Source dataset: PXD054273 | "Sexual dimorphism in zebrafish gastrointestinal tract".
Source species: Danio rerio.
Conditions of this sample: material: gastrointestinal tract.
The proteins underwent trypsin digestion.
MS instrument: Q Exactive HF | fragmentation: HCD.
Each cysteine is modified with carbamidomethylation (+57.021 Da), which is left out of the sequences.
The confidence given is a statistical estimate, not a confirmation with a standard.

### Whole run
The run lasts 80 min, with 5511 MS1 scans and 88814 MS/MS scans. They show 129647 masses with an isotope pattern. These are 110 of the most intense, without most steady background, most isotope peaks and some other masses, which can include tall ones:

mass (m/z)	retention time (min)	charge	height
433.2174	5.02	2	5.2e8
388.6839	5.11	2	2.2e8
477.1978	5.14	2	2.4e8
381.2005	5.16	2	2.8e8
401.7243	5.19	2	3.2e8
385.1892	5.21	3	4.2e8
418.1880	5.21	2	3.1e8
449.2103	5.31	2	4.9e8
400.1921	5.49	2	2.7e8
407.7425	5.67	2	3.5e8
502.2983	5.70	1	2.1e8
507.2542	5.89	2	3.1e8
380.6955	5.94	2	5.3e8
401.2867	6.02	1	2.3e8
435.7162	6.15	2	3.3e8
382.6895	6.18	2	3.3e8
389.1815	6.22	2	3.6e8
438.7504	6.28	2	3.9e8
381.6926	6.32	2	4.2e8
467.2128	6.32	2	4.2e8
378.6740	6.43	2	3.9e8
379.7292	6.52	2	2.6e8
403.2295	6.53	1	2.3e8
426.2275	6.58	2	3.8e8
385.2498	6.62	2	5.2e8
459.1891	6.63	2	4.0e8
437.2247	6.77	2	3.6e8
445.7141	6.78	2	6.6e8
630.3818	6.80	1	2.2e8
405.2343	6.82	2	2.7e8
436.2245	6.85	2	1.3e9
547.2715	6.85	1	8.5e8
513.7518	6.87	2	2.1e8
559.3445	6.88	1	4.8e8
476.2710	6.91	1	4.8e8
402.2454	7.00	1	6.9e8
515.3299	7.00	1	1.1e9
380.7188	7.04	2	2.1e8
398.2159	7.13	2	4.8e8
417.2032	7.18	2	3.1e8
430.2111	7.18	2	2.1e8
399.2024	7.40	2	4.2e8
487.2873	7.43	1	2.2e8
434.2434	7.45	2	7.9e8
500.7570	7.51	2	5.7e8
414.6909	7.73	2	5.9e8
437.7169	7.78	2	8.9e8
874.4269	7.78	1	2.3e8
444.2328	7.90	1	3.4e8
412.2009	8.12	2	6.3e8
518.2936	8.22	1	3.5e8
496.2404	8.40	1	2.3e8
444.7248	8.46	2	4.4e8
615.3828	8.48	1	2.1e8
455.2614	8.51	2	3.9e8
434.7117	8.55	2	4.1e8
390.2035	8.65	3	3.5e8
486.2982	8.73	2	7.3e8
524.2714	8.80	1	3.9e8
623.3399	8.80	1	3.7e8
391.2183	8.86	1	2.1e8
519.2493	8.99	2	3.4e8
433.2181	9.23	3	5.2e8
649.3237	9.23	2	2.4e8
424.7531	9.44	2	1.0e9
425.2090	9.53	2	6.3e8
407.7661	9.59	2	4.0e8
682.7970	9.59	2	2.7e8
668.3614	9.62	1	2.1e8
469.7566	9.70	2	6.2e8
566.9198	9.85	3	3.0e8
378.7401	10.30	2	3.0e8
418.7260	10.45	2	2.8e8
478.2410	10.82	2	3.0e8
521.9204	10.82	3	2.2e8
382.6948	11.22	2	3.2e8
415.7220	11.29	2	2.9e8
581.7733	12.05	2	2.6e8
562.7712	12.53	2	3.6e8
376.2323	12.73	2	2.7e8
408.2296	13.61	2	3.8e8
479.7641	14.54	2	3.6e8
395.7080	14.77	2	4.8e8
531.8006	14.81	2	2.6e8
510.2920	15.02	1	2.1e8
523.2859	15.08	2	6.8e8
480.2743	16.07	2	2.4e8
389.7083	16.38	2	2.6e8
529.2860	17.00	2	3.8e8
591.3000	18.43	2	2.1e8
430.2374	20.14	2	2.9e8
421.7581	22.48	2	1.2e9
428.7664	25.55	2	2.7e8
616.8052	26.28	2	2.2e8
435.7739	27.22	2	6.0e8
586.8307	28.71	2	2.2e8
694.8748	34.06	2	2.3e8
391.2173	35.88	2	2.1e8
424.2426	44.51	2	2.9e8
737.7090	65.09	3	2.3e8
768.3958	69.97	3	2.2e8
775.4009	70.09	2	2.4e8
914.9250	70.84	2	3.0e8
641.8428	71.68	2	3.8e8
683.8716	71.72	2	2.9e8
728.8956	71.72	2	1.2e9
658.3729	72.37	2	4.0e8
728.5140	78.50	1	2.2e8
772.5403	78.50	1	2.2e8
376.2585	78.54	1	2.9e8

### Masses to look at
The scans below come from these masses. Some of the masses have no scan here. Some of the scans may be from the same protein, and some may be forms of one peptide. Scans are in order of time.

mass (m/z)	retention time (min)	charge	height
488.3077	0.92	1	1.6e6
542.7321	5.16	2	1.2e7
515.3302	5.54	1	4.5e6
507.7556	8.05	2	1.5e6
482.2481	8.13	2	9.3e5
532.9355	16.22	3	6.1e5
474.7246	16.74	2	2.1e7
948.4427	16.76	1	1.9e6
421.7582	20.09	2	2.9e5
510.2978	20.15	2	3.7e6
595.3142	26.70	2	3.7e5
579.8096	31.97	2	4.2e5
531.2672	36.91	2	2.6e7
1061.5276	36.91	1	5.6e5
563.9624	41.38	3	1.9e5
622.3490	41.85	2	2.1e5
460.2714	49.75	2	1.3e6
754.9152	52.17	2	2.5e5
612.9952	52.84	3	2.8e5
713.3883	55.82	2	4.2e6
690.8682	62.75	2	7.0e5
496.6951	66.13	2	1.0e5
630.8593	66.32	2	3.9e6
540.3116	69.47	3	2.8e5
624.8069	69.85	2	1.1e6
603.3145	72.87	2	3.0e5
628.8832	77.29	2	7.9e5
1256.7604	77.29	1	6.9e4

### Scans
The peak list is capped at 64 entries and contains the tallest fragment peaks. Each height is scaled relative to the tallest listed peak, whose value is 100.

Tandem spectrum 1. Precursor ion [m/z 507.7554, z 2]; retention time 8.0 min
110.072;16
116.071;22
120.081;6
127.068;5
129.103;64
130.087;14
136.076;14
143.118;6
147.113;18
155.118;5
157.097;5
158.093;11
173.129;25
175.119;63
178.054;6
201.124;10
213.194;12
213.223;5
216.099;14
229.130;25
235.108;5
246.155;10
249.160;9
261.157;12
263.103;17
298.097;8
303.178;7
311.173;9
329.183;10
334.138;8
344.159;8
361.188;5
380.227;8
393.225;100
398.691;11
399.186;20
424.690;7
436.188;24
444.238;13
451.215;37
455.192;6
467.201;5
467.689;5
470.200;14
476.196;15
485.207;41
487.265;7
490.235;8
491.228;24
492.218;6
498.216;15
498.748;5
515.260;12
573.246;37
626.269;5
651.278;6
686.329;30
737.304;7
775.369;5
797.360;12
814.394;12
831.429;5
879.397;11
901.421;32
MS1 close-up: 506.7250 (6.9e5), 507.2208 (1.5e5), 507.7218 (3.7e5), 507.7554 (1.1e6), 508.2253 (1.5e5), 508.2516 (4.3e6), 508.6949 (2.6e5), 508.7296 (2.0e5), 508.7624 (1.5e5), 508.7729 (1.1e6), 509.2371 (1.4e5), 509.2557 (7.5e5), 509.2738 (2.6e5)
Suggested sequence: LSQLHCEK
Probability correct: 99%
Source protein: Hemoglobin, beta adult 2 (hbba2, Q6ZM12) (or a close relative)
Fragment assignments: 147.113 (y1 +K), 436.188 (y3 +CE), 573.246 (y4 +H), 686.329 (y5 +L), 814.394 (y6 +Q), 901.421 (y7 +S), 451.215 (y7²⁺), 201.124 (b2 +LS), 329.183 (b3 +Q), 129.103 (y1-H2O), 130.087 (y1-NH3), 797.360 (y6-NH3), 398.691 (y6-H2O²⁺), 399.186 (y6-NH3²⁺), 311.173 (b3-H2O), 173.129 (a2), 498.748 (p-H2O²⁺), 110.072 (immonium H)

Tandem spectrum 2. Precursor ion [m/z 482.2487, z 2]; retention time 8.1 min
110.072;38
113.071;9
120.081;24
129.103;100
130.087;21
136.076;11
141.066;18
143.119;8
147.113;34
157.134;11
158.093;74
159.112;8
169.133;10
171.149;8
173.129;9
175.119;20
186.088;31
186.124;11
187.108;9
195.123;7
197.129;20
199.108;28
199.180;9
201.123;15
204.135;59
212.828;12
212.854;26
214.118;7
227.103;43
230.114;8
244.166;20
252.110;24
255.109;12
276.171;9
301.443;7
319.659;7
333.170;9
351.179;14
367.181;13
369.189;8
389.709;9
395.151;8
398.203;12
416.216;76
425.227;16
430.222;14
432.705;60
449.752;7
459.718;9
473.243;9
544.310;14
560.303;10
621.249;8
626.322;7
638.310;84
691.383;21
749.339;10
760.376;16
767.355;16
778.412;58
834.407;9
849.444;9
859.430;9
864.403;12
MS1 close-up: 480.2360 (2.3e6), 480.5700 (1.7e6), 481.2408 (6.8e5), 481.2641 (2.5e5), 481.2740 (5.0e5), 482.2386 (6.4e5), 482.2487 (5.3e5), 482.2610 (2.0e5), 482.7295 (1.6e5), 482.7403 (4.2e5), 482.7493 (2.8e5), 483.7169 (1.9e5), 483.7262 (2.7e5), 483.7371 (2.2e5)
Suggested sequence: NASFKPDGK
Probability correct: 99%
Source protein: Platelet-activating factor acetylhydrolase (pla2g7, Q5RHM0)
Fragment assignments: 147.113 (y1 +K), 204.135 (y2 +G), 416.216 (y4 +PD), 544.310 (y5 +K), 691.383 (y6 +F), 778.412 (y7 +S), 389.709 (y7²⁺), 849.444 (y8 +A), 425.227 (y8²⁺), 186.088 (b2 +NA), 129.103 (y1-H2O), 130.087 (y1-NH3), 186.124 (y2-H2O), 187.108 (y2-NH3), 398.203 (y4-H2O), 255.109 (b3-H2O), 158.093 (a2), 473.243 (p-H2O²⁺), 120.081 (immonium F)

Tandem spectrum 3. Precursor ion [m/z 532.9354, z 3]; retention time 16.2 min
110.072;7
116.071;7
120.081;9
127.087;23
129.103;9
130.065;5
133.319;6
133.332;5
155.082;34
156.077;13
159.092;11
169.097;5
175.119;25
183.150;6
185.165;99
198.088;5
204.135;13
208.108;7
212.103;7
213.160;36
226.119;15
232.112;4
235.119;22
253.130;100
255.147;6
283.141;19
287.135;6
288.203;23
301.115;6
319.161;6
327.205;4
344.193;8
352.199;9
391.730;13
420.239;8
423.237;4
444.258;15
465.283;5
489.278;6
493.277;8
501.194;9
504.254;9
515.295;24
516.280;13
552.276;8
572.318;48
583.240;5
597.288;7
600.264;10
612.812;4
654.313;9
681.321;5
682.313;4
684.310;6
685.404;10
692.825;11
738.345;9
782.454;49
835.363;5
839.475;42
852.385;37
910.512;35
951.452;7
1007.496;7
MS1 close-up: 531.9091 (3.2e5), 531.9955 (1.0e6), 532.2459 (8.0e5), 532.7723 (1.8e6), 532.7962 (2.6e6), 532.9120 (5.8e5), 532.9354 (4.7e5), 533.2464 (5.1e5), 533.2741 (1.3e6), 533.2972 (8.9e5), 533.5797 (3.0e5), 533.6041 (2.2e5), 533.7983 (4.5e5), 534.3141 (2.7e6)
Suggested sequence: LVCVENTHNIQGGR
Probability correct: 60%
Source protein: Threonine aldolase 1 (tha1, Q6GQM4), if the peptide is right
Fragment assignments: 175.119 (y1 +R), 612.812 (y11²⁺), 692.825 (y12²⁺ +C), 213.160 (b2 +LV), 684.310 (y12-NH3²⁺), 185.165 (a2), 110.072 (immonium H)

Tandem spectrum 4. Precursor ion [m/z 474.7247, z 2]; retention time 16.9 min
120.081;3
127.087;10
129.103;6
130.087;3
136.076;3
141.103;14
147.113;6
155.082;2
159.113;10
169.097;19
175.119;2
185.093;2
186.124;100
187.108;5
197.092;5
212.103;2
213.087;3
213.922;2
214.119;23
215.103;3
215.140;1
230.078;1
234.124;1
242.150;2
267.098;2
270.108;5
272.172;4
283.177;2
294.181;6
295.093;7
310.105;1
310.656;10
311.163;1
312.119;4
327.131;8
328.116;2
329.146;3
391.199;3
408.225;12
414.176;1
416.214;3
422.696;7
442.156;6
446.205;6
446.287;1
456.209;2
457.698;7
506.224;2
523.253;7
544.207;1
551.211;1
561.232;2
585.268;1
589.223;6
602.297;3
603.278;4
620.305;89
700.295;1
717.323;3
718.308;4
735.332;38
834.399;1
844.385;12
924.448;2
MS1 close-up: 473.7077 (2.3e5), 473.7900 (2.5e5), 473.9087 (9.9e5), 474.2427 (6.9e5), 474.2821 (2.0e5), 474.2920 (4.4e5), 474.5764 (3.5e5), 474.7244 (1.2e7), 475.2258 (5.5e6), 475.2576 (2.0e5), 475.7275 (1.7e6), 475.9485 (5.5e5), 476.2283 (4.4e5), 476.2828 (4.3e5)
Suggested sequence: NVDPDNFK
Probability correct: 99%
Source protein: Hemoglobin, beta adult 2 (hbba2, Q6ZM12) (or a close relative)
Fragment assignments: 147.113 (y1 +K), 294.181 (y2 +F), 408.225 (y3 +N), 523.253 (y4 +D), 620.305 (y5 +P), 310.656 (y5²⁺), 735.332 (y6 +D), 834.399 (y7 +V), 214.119 (b2 +NV), 329.146 (b3 +D), 129.103 (y1-H2O), 130.087 (y1-NH3), 391.199 (y3-NH3), 506.224 (y4-NH3), 602.297 (y5-H2O), 603.278 (y5-NH3), 717.323 (y6-H2O), 718.308 (y6-NH3), 197.092 (b2-NH3), 312.119 (b3-NH3), 186.124 (a2), 185.093 (int. DP-CO), 187.108 (int. VD-CO), 213.087 (int. DP), 215.103 (int. VD), 230.078 (int. DN), 327.131 (int. PDN), 328.116 (int. DPD), 442.156 (int. DPDN), 120.081 (immonium F)

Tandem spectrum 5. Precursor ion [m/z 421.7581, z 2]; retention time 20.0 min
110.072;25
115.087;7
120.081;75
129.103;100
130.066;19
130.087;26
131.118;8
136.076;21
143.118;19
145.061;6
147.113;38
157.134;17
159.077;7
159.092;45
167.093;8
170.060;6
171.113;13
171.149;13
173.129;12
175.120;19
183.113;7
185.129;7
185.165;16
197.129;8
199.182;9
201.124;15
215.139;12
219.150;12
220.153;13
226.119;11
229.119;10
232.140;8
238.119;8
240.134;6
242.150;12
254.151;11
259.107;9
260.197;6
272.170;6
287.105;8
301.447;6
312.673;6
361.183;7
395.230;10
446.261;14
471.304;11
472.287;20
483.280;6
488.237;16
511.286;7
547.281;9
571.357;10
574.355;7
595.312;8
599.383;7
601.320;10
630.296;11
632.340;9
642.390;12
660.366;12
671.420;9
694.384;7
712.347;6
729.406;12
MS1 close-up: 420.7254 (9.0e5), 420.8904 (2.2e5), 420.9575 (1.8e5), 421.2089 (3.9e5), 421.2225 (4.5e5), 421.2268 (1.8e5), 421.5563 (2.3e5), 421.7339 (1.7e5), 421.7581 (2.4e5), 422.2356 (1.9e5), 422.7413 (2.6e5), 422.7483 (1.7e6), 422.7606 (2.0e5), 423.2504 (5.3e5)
Suggested sequence: LSAVLSPR
Probability correct: 80%
Next best: VATVSLPR - 10%
More than one peptide fits the precursor and some of the fragments.
Source protein: Uncharacterized protein wu:fi37e09 isoform X1 (wu:fi37e09, A0A8M1RI06), if the peptide is right
Fragment assignments (top candidate): 175.120 (y1 +R), 272.170 (y2 +P), 472.287 (y4 +LS), 571.357 (y5 +V), 642.390 (y6 +A), 201.124 (b2 +LS), 183.113 (b2-H2O), 254.151 (b3-H2O), 173.129 (a2)

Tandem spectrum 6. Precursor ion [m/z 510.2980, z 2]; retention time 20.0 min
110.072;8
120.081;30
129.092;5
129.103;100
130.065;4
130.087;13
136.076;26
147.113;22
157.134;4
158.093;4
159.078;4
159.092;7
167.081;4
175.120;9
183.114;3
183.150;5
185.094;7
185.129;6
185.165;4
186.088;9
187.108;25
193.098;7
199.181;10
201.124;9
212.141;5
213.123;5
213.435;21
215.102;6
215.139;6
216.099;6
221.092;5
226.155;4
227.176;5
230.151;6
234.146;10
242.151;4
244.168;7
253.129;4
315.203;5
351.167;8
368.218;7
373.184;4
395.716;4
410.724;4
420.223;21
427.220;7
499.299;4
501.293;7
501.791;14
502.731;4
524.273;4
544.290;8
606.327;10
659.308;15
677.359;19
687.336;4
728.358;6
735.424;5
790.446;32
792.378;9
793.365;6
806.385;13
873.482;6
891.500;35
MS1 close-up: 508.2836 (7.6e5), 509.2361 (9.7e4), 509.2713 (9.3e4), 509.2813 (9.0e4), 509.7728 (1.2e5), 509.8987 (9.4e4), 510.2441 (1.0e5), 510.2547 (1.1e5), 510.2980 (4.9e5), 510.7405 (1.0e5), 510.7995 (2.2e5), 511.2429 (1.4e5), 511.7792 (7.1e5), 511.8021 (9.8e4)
Suggested sequence: KTIASVWSK
Probability correct: 99%
Source protein: Hemoglobin, beta adult 2 (hbba2, Q6ZM12) (or a close relative)
Fragment assignments: 147.113 (y1 +K), 234.146 (y2 +S), 420.223 (y3 +W), 606.327 (y5 +SV), 677.359 (y6 +A), 790.446 (y7 +I), 891.500 (y8 +T), 230.151 (b2 +KT), 873.482 (b8), 129.103 (y1-H2O), 130.087 (y1-NH3), 212.141 (b2-H2O), 213.123 (b2-NH3), 242.151 (b5-H2O²⁺), 501.293 (p-H2O²⁺), 501.791 (p-NH3²⁺), 159.092 (immonium W)

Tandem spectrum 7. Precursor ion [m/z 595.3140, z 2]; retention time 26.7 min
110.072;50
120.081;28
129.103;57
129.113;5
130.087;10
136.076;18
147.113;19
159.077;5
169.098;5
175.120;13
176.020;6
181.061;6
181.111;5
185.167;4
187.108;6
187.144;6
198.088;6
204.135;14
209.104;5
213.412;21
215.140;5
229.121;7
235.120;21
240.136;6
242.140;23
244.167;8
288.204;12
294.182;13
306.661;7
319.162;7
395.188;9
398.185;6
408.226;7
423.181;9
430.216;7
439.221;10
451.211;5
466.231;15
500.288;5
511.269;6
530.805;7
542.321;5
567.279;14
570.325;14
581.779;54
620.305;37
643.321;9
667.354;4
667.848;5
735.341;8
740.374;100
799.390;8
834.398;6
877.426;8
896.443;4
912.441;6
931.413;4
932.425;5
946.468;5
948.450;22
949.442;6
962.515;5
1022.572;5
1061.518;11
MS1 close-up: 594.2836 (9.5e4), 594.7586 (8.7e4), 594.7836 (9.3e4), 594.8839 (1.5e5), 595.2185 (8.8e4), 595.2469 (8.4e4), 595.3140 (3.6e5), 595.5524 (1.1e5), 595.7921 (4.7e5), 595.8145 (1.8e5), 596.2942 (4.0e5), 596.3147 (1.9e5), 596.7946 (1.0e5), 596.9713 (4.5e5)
Against scan 4, the neutral mass is about 241.18 Da heavier. Shared peaks include that scan's y1, y2, y3, y5, y6 and y7. Shifted by that mass: scan 4's b3 to 570.325 (b5 here).
Suggested sequence: KLNVDPDNFK
Probability correct: 99%
Source protein: Hemoglobin, beta adult 2 (hbba2, Q6ZM12) (or a close relative)
Fragment assignments: 147.113 (y1 +K), 294.182 (y2 +F), 408.226 (y3 +N), 620.305 (y5 +PD), 735.341 (y6 +D), 834.398 (y7 +V), 948.450 (y8 +N), 1061.518 (y9 +L), 570.325 (b5), 896.443 (b8 +PDN), 129.103 (y1-H2O), 130.087 (y1-NH3), 931.413 (y8-NH3), 120.081 (immonium F)

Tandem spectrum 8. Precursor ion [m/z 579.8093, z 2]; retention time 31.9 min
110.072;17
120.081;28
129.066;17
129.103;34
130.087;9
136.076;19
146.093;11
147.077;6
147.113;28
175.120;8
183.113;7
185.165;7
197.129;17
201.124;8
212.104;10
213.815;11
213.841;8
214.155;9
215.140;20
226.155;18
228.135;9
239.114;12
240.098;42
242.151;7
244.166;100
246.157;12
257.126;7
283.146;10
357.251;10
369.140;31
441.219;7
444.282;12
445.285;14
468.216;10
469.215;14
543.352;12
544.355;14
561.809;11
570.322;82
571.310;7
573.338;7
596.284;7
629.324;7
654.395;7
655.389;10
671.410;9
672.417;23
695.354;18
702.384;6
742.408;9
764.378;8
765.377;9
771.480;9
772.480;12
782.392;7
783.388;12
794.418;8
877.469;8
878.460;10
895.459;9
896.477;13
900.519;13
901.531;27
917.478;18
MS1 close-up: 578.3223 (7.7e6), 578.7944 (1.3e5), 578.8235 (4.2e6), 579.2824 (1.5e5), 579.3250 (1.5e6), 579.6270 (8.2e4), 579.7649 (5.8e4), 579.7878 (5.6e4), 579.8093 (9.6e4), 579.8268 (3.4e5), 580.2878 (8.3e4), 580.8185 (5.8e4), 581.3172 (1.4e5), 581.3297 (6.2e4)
Suggested sequence: QLSQEVLDAR
Probability correct: 90%
Source protein: Uncharacterized protein wu:fi37e09 isoform X1 (wu:fi37e09, A0A8M1RI06)
Fragment assignments: 175.120 (y1 +R), 246.157 (y2 +A), 573.338 (y5 +VLD), 702.384 (y6 +E), 917.478 (y8 +SQ), 242.151 (b2 +QL), 895.459 (b8-H2O), 214.155 (a2)
Probably co-isolated: QQEVQVSLPK, charge 2, m/z 578.32; its peaks: 147.113 (y1), 244.166 (y2), 257.126 (b2), 357.251 (y3), 444.282 (y4), 543.352 (y5), 671.410 (y6)

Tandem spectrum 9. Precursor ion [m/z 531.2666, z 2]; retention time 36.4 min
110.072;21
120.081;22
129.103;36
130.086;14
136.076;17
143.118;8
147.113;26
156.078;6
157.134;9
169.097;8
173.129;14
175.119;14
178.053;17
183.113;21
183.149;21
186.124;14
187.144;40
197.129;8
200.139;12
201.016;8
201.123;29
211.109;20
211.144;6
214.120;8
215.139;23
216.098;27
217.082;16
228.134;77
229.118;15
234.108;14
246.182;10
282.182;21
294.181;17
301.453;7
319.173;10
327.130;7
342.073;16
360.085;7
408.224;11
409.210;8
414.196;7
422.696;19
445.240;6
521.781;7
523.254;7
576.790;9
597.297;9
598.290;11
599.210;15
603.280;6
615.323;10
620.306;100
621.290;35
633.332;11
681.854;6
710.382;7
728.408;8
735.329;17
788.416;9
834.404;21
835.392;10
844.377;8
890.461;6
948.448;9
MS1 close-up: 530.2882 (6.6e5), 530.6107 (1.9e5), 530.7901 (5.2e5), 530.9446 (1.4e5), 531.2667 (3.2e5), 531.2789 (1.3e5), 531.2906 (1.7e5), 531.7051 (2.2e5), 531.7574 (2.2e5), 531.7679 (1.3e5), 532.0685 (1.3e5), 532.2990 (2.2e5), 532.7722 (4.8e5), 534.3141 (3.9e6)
Relative to scan 4, this peptide measures about 113.08 Da heavier. Recurring here: that scan's y1, y2, y3, y4, y5, y6 and y7.
Suggested sequence: LNVDPDNFK
Probability correct: 99%
Source protein: Hemoglobin, beta adult 2 (hbba2, Q6ZM12) (or a close relative)
Fragment assignments: 147.113 (y1 +K), 294.181 (y2 +F), 408.224 (y3 +N), 523.254 (y4 +D), 620.306 (y5 +P), 735.329 (y6 +D), 834.404 (y7 +V), 948.448 (y8 +N), 228.134 (b2 +LN), 129.103 (y1-H2O), 130.086 (y1-NH3), 603.280 (y5-NH3), 211.109 (b2-NH3), 200.139 (a2), 327.130 (int. PDN), 120.081 (immonium F)

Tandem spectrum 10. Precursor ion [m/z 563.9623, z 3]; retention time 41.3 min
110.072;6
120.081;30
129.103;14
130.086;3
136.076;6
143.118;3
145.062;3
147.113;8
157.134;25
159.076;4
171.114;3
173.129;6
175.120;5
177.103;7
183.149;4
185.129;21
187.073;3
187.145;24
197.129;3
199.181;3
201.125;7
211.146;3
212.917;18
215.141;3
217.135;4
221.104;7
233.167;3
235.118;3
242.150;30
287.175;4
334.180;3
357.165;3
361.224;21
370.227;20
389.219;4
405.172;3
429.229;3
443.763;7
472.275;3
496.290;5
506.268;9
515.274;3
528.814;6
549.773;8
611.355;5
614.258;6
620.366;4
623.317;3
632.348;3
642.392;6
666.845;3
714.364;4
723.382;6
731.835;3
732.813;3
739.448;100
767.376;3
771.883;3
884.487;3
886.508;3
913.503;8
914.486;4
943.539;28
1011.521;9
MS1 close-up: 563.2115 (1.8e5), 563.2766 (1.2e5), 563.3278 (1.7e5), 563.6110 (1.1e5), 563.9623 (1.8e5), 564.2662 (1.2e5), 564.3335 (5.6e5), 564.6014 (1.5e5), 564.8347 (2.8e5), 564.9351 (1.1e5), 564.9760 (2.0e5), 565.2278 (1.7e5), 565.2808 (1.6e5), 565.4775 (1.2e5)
Suggested sequence: FPLSPHPGPQTLNER
Probability correct: 99%
Source protein: Transmembrane protein 97 (tmem97, A0A8M1P2L7)
Fragment assignments: 175.120 (y1 +R), 632.348 (y5), 429.229 (y7²⁺ +PQ), 914.486 (y8 +G), 1011.521 (y9 +P), 506.268 (y9²⁺), 623.317 (y11²⁺ +PH), 666.845 (y12²⁺ +S), 723.382 (y13²⁺ +L), 714.364 (y13-H2O²⁺), 217.135 (a2), 110.072 (immonium H), 120.081 (immonium F)

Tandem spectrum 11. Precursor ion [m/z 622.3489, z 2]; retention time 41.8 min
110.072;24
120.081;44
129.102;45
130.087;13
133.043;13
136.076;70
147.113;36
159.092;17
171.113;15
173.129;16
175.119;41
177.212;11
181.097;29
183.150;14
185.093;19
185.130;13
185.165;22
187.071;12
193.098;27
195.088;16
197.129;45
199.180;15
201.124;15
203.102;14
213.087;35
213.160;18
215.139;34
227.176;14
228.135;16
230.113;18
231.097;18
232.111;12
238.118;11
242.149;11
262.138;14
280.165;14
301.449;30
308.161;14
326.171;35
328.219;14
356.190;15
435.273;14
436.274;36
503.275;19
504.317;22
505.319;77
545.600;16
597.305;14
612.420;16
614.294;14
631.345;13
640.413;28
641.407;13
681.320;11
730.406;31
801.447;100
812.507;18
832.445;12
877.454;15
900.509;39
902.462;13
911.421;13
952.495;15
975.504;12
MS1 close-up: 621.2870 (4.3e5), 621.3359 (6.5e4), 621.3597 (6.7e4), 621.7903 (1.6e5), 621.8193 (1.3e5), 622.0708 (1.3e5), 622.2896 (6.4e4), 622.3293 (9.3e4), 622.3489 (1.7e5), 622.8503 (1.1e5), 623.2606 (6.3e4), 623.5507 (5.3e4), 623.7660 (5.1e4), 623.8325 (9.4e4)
Suggested sequence: ETLVAVQQLDK
Probability correct: 99%
Source protein: Nesprin-1 (syne1b, A0A8M6Z1N5)
Fragment assignments: 147.113 (y1 +K), 262.138 (y2 +D), 503.275 (y4 +QL), 631.345 (y5 +Q), 730.406 (y6 +V), 801.447 (y7 +A), 900.509 (y8 +V), 231.097 (b2 +ET), 129.102 (y1-H2O), 130.087 (y1-NH3), 213.087 (b2-H2O), 326.171 (b3-H2O), 203.102 (a2), 356.190 (int. VQQ)

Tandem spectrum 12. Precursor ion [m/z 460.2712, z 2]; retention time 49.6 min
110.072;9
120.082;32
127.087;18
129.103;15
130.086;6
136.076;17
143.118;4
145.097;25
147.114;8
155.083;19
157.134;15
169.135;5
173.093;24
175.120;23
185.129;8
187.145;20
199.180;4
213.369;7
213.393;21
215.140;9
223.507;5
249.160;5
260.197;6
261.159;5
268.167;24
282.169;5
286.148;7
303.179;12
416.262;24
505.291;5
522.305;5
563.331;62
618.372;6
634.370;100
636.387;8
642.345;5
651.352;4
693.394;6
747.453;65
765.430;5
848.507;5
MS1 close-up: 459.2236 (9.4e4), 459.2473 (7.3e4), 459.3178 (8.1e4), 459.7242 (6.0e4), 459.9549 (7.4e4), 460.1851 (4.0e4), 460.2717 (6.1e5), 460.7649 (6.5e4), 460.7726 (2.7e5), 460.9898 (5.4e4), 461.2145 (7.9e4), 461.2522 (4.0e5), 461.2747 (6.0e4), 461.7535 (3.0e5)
Suggested sequence: ATLAFLQR
Probability correct: 99%
Source protein: Platelet-activating factor acetylhydrolase (pla2g7, Q5RHM0)
Fragment assignments: 175.120 (y1 +R), 303.179 (y2 +Q), 416.262 (y3 +L), 563.331 (y4 +F), 282.169 (y4²⁺), 634.370 (y5 +A), 747.453 (y6 +L), 848.507 (y7 +T), 173.093 (b2 +AT), 286.148 (y2-NH3), 155.083 (b2-H2O), 268.167 (b3-H2O), 145.097 (a2), 157.134 (int. LA-CO), 185.129 (int. LA), 187.145 (int. TL-CO), 215.140 (int. TL), 261.159 (int. FL), 120.082 (immonium F)

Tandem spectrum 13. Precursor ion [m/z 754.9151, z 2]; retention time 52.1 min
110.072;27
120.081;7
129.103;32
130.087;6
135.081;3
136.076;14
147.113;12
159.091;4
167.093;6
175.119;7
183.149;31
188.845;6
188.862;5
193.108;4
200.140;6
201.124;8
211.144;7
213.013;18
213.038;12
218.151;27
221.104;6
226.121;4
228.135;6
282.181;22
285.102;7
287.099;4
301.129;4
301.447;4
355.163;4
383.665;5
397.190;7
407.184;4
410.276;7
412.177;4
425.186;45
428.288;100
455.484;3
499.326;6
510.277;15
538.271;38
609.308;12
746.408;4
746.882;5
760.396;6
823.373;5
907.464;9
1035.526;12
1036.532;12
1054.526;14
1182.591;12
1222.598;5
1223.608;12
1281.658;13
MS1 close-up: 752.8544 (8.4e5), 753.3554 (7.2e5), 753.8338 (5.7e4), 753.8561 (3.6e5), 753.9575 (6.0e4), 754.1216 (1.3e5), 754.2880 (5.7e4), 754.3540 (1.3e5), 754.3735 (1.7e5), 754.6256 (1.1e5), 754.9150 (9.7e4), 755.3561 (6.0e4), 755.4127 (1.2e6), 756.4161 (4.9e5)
Suggested sequence: KVVQFFNTLQER
Probability correct: 90%
Source protein: RNA cytidine acetyltransferase isoform X1 (nat10, A0AC58HSX0)
Fragment assignments: 175.119 (y1 +R), 760.396 (y6), 907.464 (y7 +F), 1054.526 (y8 +F), 1182.591 (y9 +Q), 1281.658 (y10 +V), 211.144 (b2-NH3), 746.408 (p-NH3²⁺), 120.081 (immonium F)

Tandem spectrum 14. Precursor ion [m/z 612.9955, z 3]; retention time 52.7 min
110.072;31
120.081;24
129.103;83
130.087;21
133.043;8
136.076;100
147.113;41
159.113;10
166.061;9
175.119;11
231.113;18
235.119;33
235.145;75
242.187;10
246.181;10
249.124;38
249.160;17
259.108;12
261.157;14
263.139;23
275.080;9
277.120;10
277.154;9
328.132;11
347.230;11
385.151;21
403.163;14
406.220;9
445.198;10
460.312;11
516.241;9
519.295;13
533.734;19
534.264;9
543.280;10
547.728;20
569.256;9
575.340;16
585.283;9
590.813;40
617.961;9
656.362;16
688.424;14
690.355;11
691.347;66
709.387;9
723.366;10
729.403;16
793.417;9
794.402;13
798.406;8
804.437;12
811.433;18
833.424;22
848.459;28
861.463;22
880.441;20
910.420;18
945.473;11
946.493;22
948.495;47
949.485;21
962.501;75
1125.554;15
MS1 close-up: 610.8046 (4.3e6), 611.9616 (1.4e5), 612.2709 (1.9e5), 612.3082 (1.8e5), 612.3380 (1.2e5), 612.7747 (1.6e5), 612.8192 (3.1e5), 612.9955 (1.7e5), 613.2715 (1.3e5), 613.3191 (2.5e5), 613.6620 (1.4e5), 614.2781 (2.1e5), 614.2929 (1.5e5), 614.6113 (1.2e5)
Suggested sequence: LKGEIDPHIALDLCNK with an M+1 precursor
Probability correct: 90%
Source protein: Platelet-activating factor acetylhydrolase (pla2g7, Q5RHM0)
Fragment assignments: 147.113 (y1 +K), 261.157 (y2 +N), 534.264 (y4 +LC), 833.424 (y7 +ALD), 946.493 (y8 +I), 590.813 (y10²⁺ +PH), 242.187 (b2 +LK), 656.362 (b6), 129.103 (y1-H2O), 130.087 (y1-NH3), 110.072 (immonium H), 133.043 (immonium C(cam))

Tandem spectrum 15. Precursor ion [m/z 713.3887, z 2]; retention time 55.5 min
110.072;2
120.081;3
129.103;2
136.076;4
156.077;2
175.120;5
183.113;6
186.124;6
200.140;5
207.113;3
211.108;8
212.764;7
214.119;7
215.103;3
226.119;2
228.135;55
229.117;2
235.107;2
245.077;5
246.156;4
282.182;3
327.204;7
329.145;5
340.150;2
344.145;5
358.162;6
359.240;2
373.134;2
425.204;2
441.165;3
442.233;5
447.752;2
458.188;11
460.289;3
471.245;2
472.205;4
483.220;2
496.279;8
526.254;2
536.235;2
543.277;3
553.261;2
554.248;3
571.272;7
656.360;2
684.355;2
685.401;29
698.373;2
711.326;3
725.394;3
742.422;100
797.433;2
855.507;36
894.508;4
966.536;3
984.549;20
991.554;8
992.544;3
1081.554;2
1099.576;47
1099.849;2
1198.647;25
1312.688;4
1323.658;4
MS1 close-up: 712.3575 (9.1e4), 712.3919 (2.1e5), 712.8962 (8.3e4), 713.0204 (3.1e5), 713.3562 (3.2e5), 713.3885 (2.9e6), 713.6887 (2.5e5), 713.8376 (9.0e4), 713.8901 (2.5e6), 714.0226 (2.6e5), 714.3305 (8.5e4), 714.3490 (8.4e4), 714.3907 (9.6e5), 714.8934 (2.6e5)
Suggested sequence: INVDEIGPQTLAR
Probability correct: 99%
Source protein: Hemoglobin, beta adult 2 (hbba2, Q6ZM12) (or a close relative)
Fragment assignments: 175.120 (y1 +R), 246.156 (y2 +A), 359.240 (y3 +L), 460.289 (y4 +T), 685.401 (y6 +PQ), 742.422 (y7 +G), 855.507 (y8 +I), 984.549 (y9 +E), 1099.576 (y10 +D), 1198.647 (y11 +V), 1312.688 (y12 +N), 228.135 (b2 +IN), 327.204 (b3 +V), 442.233 (b4 +D), 571.272 (b5 +E), 684.355 (b6 +I), 725.394 (y7-NH3), 966.536 (y9-H2O), 211.108 (b2-NH3), 425.204 (b4-NH3), 553.261 (b5-H2O), 554.248 (b5-NH3), 200.140 (a2), 543.277 (a5), 656.360 (a6), 186.124 (int. NV-CO), 214.119 (int. NV), 215.103 (int. VD), 226.119 (int. PQ), 245.077 (int. DE), 329.145 (int. NVD), 340.150 (int. DEI-H2O), 344.145 (int. VDE), 358.162 (int. DEI), 458.188 (int. NVDE)

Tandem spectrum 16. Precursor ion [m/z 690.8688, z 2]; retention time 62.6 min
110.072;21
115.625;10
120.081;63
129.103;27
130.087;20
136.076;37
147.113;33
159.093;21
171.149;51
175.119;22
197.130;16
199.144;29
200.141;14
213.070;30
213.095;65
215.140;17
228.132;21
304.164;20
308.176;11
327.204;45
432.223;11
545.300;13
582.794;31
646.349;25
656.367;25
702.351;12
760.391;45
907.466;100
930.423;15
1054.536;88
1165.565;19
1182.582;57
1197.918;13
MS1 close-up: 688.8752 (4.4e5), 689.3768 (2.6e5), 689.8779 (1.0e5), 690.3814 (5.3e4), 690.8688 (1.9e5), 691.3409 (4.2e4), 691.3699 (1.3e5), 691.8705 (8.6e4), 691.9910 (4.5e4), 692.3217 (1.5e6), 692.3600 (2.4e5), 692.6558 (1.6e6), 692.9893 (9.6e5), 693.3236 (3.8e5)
Relative to scan 13, this peptide measures about 128.09 Da lighter. Shared peaks include that scan's y1, y6, y7, y8 and y9.
Suggested sequence: VVQFFNTLQER
Probability correct: 99%
Source protein: RNA cytidine acetyltransferase isoform X1 (nat10, A0AC58HSX0)
Fragment assignments: 175.119 (y1 +R), 304.164 (y2 +E), 432.223 (y3 +Q), 545.300 (y4 +L), 646.349 (y5 +T), 760.391 (y6 +N), 907.466 (y7 +F), 1054.536 (y8 +F), 1182.582 (y9 +Q), 199.144 (b2 +VV), 327.204 (b3 +Q), 1165.565 (y9-NH3), 582.794 (y9-H2O²⁺), 171.149 (a2), 197.130 (int. TL-H2O), 200.141 (int. VQ-CO), 215.140 (int. TL), 228.132 (int. VQ), 120.081 (immonium F)

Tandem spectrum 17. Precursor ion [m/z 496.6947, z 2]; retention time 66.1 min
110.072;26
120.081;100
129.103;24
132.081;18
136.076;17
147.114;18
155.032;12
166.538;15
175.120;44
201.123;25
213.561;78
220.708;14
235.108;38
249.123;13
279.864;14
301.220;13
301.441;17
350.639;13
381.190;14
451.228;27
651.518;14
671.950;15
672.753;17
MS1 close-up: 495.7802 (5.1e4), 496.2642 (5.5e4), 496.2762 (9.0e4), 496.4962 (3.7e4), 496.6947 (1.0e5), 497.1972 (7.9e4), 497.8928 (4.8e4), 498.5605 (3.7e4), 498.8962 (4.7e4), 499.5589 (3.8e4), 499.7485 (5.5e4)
Suggested sequence: none found

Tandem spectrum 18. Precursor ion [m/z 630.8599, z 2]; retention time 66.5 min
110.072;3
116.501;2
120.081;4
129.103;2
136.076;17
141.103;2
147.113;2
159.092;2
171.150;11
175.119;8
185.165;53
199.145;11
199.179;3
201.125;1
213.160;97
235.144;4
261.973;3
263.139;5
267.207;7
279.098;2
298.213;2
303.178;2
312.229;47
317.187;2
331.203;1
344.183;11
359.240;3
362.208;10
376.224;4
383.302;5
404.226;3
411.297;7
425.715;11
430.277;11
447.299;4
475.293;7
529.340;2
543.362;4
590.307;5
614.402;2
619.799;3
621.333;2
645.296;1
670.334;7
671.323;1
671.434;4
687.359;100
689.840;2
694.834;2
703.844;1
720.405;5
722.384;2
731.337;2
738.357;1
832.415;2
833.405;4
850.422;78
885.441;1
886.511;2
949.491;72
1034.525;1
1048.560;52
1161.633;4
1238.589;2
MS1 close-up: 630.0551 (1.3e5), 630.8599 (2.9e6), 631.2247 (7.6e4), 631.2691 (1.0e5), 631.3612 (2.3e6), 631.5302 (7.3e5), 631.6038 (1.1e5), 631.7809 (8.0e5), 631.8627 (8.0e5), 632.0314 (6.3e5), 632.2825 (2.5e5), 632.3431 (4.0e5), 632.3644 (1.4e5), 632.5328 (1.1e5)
Suggested sequence: VLVVYPWTQR
Probability correct: 99%
Source protein: Hemoglobin, beta adult 2 (hbba2, Q6ZM12) (or a close relative)
Fragment assignments: 175.119 (y1 +R), 303.178 (y2 +Q), 404.226 (y3 +T), 590.307 (y4 +W), 687.359 (y5 +P), 344.183 (y5²⁺), 850.422 (y6 +Y), 425.715 (y6²⁺), 949.491 (y7 +V), 1048.560 (y8 +V), 1161.633 (y9 +L), 213.160 (b2 +VL), 312.229 (b3 +V), 411.297 (b4 +V), 670.334 (y5-NH3), 832.415 (y6-H2O), 185.165 (a2), 383.302 (a4), 171.150 (int. VV-CO), 199.145 (int. VV), 235.144 (int. VY-CO), 263.139 (int. VY), 362.208 (int. VVY), 475.293 (int. LVVY), 136.076 (immonium Y), 159.092 (immonium W)

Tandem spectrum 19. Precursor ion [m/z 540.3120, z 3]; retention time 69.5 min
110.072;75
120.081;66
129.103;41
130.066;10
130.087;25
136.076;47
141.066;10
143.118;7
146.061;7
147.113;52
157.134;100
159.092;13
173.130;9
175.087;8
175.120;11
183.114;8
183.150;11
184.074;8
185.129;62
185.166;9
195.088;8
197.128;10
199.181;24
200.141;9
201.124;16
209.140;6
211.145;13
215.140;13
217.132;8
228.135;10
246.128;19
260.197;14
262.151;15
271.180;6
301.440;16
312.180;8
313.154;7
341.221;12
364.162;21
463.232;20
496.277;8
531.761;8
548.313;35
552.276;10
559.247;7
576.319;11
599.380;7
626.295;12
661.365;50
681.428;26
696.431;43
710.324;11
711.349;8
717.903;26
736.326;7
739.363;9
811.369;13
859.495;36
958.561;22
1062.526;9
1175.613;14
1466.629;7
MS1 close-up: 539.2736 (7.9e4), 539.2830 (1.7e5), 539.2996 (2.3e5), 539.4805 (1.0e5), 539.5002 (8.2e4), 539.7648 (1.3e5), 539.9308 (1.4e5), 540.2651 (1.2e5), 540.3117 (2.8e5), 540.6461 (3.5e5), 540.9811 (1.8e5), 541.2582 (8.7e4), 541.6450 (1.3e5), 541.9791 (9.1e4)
Suggested sequence: ALLPEHVYPPELIK
Probability correct: 99%
Source protein: Transmembrane protein 97 (tmem97, A0A8M1P2L7)
Fragment assignments: 147.113 (y1 +K), 260.197 (y2 +I), 599.380 (y5 +PEL), 696.431 (y6 +P), 859.495 (y7 +Y), 958.561 (y8 +V), 548.313 (y9²⁺ +H), 717.903 (y12²⁺ +LPE), 185.129 (b2 +AL), 661.365 (b6), 129.103 (y1-H2O), 130.087 (y1-NH3), 157.134 (a2), 183.150 (int. LP-CO), 211.145 (int. LP), 364.162 (int. PEH), 463.232 (int. PEHV), 626.295 (int. PEHVY), 110.072 (immonium H), 136.076 (immonium Y)

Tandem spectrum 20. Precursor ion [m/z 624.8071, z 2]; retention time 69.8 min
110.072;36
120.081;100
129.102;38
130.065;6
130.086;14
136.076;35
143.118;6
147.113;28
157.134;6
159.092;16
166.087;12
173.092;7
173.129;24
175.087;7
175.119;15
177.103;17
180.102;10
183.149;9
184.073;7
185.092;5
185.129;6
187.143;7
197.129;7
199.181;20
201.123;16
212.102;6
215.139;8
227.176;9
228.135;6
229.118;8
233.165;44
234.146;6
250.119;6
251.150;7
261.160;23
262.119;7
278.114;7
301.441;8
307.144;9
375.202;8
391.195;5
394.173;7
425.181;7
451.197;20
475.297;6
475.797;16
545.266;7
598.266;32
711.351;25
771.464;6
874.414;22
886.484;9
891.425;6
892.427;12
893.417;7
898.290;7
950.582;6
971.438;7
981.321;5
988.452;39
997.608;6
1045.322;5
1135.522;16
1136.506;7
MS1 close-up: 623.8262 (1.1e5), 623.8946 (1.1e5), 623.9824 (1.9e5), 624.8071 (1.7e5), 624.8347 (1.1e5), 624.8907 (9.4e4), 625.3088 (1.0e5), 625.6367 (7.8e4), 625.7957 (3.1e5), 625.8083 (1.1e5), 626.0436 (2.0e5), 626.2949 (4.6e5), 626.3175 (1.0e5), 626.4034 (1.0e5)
Suggested sequence: IFNYLFGSCK
Probability correct: 99%
Source protein: Platelet-activating factor acetylhydrolase (pla2g7, Q5RHM0)
Fragment assignments: 147.113 (y1 +K), 307.144 (y2 +C), 394.173 (y3 +S), 451.197 (y4 +G), 598.266 (y5 +F), 711.351 (y6 +L), 874.414 (y7 +Y), 988.452 (y8 +N), 1135.522 (y9 +F), 261.160 (b2 +IF), 375.202 (b3 +N), 129.102 (y1-H2O), 130.086 (y1-NH3), 971.438 (y8-NH3), 233.165 (a2), 250.119 (int. NY-CO), 262.119 (int. FN), 278.114 (int. NY), 391.195 (int. NYL), 425.181 (int. FNY), 120.081 (immonium F), 136.076 (immonium Y)

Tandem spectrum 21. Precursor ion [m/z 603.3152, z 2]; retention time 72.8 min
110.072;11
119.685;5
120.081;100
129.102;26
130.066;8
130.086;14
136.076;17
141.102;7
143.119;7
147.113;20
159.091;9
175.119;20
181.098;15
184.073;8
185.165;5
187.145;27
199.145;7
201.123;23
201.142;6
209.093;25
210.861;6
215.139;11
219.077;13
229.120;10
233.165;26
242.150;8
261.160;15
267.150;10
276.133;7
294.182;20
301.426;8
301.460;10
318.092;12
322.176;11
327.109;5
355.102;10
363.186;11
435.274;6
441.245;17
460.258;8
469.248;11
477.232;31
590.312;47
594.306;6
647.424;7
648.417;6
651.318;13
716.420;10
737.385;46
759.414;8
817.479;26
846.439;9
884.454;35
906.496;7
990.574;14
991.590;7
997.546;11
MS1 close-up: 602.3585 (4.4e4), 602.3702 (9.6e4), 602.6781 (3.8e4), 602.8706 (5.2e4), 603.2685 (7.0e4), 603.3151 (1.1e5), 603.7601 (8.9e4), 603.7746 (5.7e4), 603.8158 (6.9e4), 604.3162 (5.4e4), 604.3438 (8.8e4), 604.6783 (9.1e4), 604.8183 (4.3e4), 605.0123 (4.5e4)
Suggested sequence: [Gln->pyro-Glu]-QPIFFINSEK
Probability correct: 99%
Source protein: Platelet-activating factor acetylhydrolase (pla2g7, Q5RHM0)
Fragment assignments: 147.113 (y1 +K), 363.186 (y3 +SE), 477.232 (y4 +N), 590.312 (y5 +I), 737.385 (y6 +F), 884.454 (y7 +F), 997.546 (y8 +I), 209.093 (b2 +[Gln->pyro-Glu]-QP), 322.176 (b3 +I), 469.248 (b4 +F), 129.102 (y1-H2O), 130.086 (y1-NH3), 181.098 (a2), 294.182 (a3), 594.306 (p-H2O²⁺), 233.165 (int. IF-CO), 261.160 (int. IF), 120.081 (immonium F)

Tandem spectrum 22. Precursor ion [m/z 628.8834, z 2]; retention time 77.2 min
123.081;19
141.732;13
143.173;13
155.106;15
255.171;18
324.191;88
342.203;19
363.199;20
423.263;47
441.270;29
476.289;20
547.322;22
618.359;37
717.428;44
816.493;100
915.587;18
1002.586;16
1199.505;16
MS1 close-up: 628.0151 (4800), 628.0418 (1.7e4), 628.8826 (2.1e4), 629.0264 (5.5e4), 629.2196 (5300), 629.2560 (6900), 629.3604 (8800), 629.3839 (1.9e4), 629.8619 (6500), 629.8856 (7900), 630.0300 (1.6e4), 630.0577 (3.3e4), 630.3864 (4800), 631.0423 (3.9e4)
Suggested sequence: [Formyl]-LLSVVVAALTSR
Probability correct: 90%
Source protein: Hemoglobin, beta adult 2 (hbba2, Q6ZM12) (or a close relative)
Fragment assignments: 363.199 (y3 +TSR), 476.289 (y4 +L), 547.322 (y5 +A), 618.359 (y6 +A), 717.428 (y7 +V), 816.493 (y8 +V), 1002.586 (y10 +SV), 255.171 (b2 +[Formyl]-LL), 342.203 (b3 +S), 441.270 (b4 +V), 324.191 (b3-H2O), 423.263 (b4-H2O)

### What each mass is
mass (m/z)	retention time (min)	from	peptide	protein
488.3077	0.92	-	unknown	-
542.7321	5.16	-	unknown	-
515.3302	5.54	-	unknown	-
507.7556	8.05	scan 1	LSQLHCEK	hbba2 (or a close relative)
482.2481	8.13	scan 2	NASFKPDGK	pla2g7
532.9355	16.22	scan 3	LVCVENTHNIQGGR (uncertain)	tha1, if the peptide is right
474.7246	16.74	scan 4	NVDPDNFK	hbba2 (or a close relative)
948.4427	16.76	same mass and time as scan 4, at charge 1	NVDPDNFK	hbba2 (or a close relative)
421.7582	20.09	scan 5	LSAVLSPR (uncertain)	wu:fi37e09, if the peptide is right
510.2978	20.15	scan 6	KTIASVWSK	hbba2 (or a close relative)
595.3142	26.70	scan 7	KLNVDPDNFK	hbba2 (or a close relative)
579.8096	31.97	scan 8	QLSQEVLDAR	wu:fi37e09
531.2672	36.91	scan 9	LNVDPDNFK	hbba2 (or a close relative)
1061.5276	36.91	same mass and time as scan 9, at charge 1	LNVDPDNFK	hbba2 (or a close relative)
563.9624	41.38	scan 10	FPLSPHPGPQTLNER	tmem97
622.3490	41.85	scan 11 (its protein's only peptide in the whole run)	ETLVAVQQLDK	syne1b (rests on one peptide)
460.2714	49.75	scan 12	ATLAFLQR	pla2g7
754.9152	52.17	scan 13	KVVQFFNTLQER	nat10
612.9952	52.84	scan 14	LKGEIDPHIALDLCNK with an M+1 precursor	pla2g7
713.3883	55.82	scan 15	INVDEIGPQTLAR	hbba2 (or a close relative)
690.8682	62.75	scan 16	VVQFFNTLQER	nat10
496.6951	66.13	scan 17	unknown	-
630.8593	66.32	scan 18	VLVVYPWTQR	hbba2 (or a close relative)
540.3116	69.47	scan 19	ALLPEHVYPPELIK	tmem97
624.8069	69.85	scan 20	IFNYLFGSCK	pla2g7
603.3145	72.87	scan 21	[Gln->pyro-Glu]-QPIFFINSEK	pla2g7
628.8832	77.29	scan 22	[Formyl]-LLSVVVAALTSR	hbba2 (or a close relative)
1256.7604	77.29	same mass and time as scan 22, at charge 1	[Formyl]-LLSVVVAALTSR	hbba2 (or a close relative)

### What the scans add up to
- Scans 1, 4, 6, 7, 9, 15, 18 and 22: 8 peptides of Hemoglobin, beta adult 2 (hbba2, Q6ZM12). These scans cover residues 10-41, 89-105 and 134-145 of its 147 residues.
- Scans 2, 12, 14, 20 and 21: 5 peptides of Platelet-activating factor acetylhydrolase (pla2g7, Q5RHM0). These scans cover residues 119-128, 134-142, 327-336 and 386-409 of its 444 residues.
- Scans 10 and 19: 2 peptides of Transmembrane protein 97 (tmem97, A0A8M1P2L7). These scans cover residues 28-41 and 119-133 of its 177 residues.
- Scans 13 and 16: 2 peptides of RNA cytidine acetyltransferase isoform X1 (nat10, A0AC58HSX0). These scans cover residues 903-914 of its 1025 residues.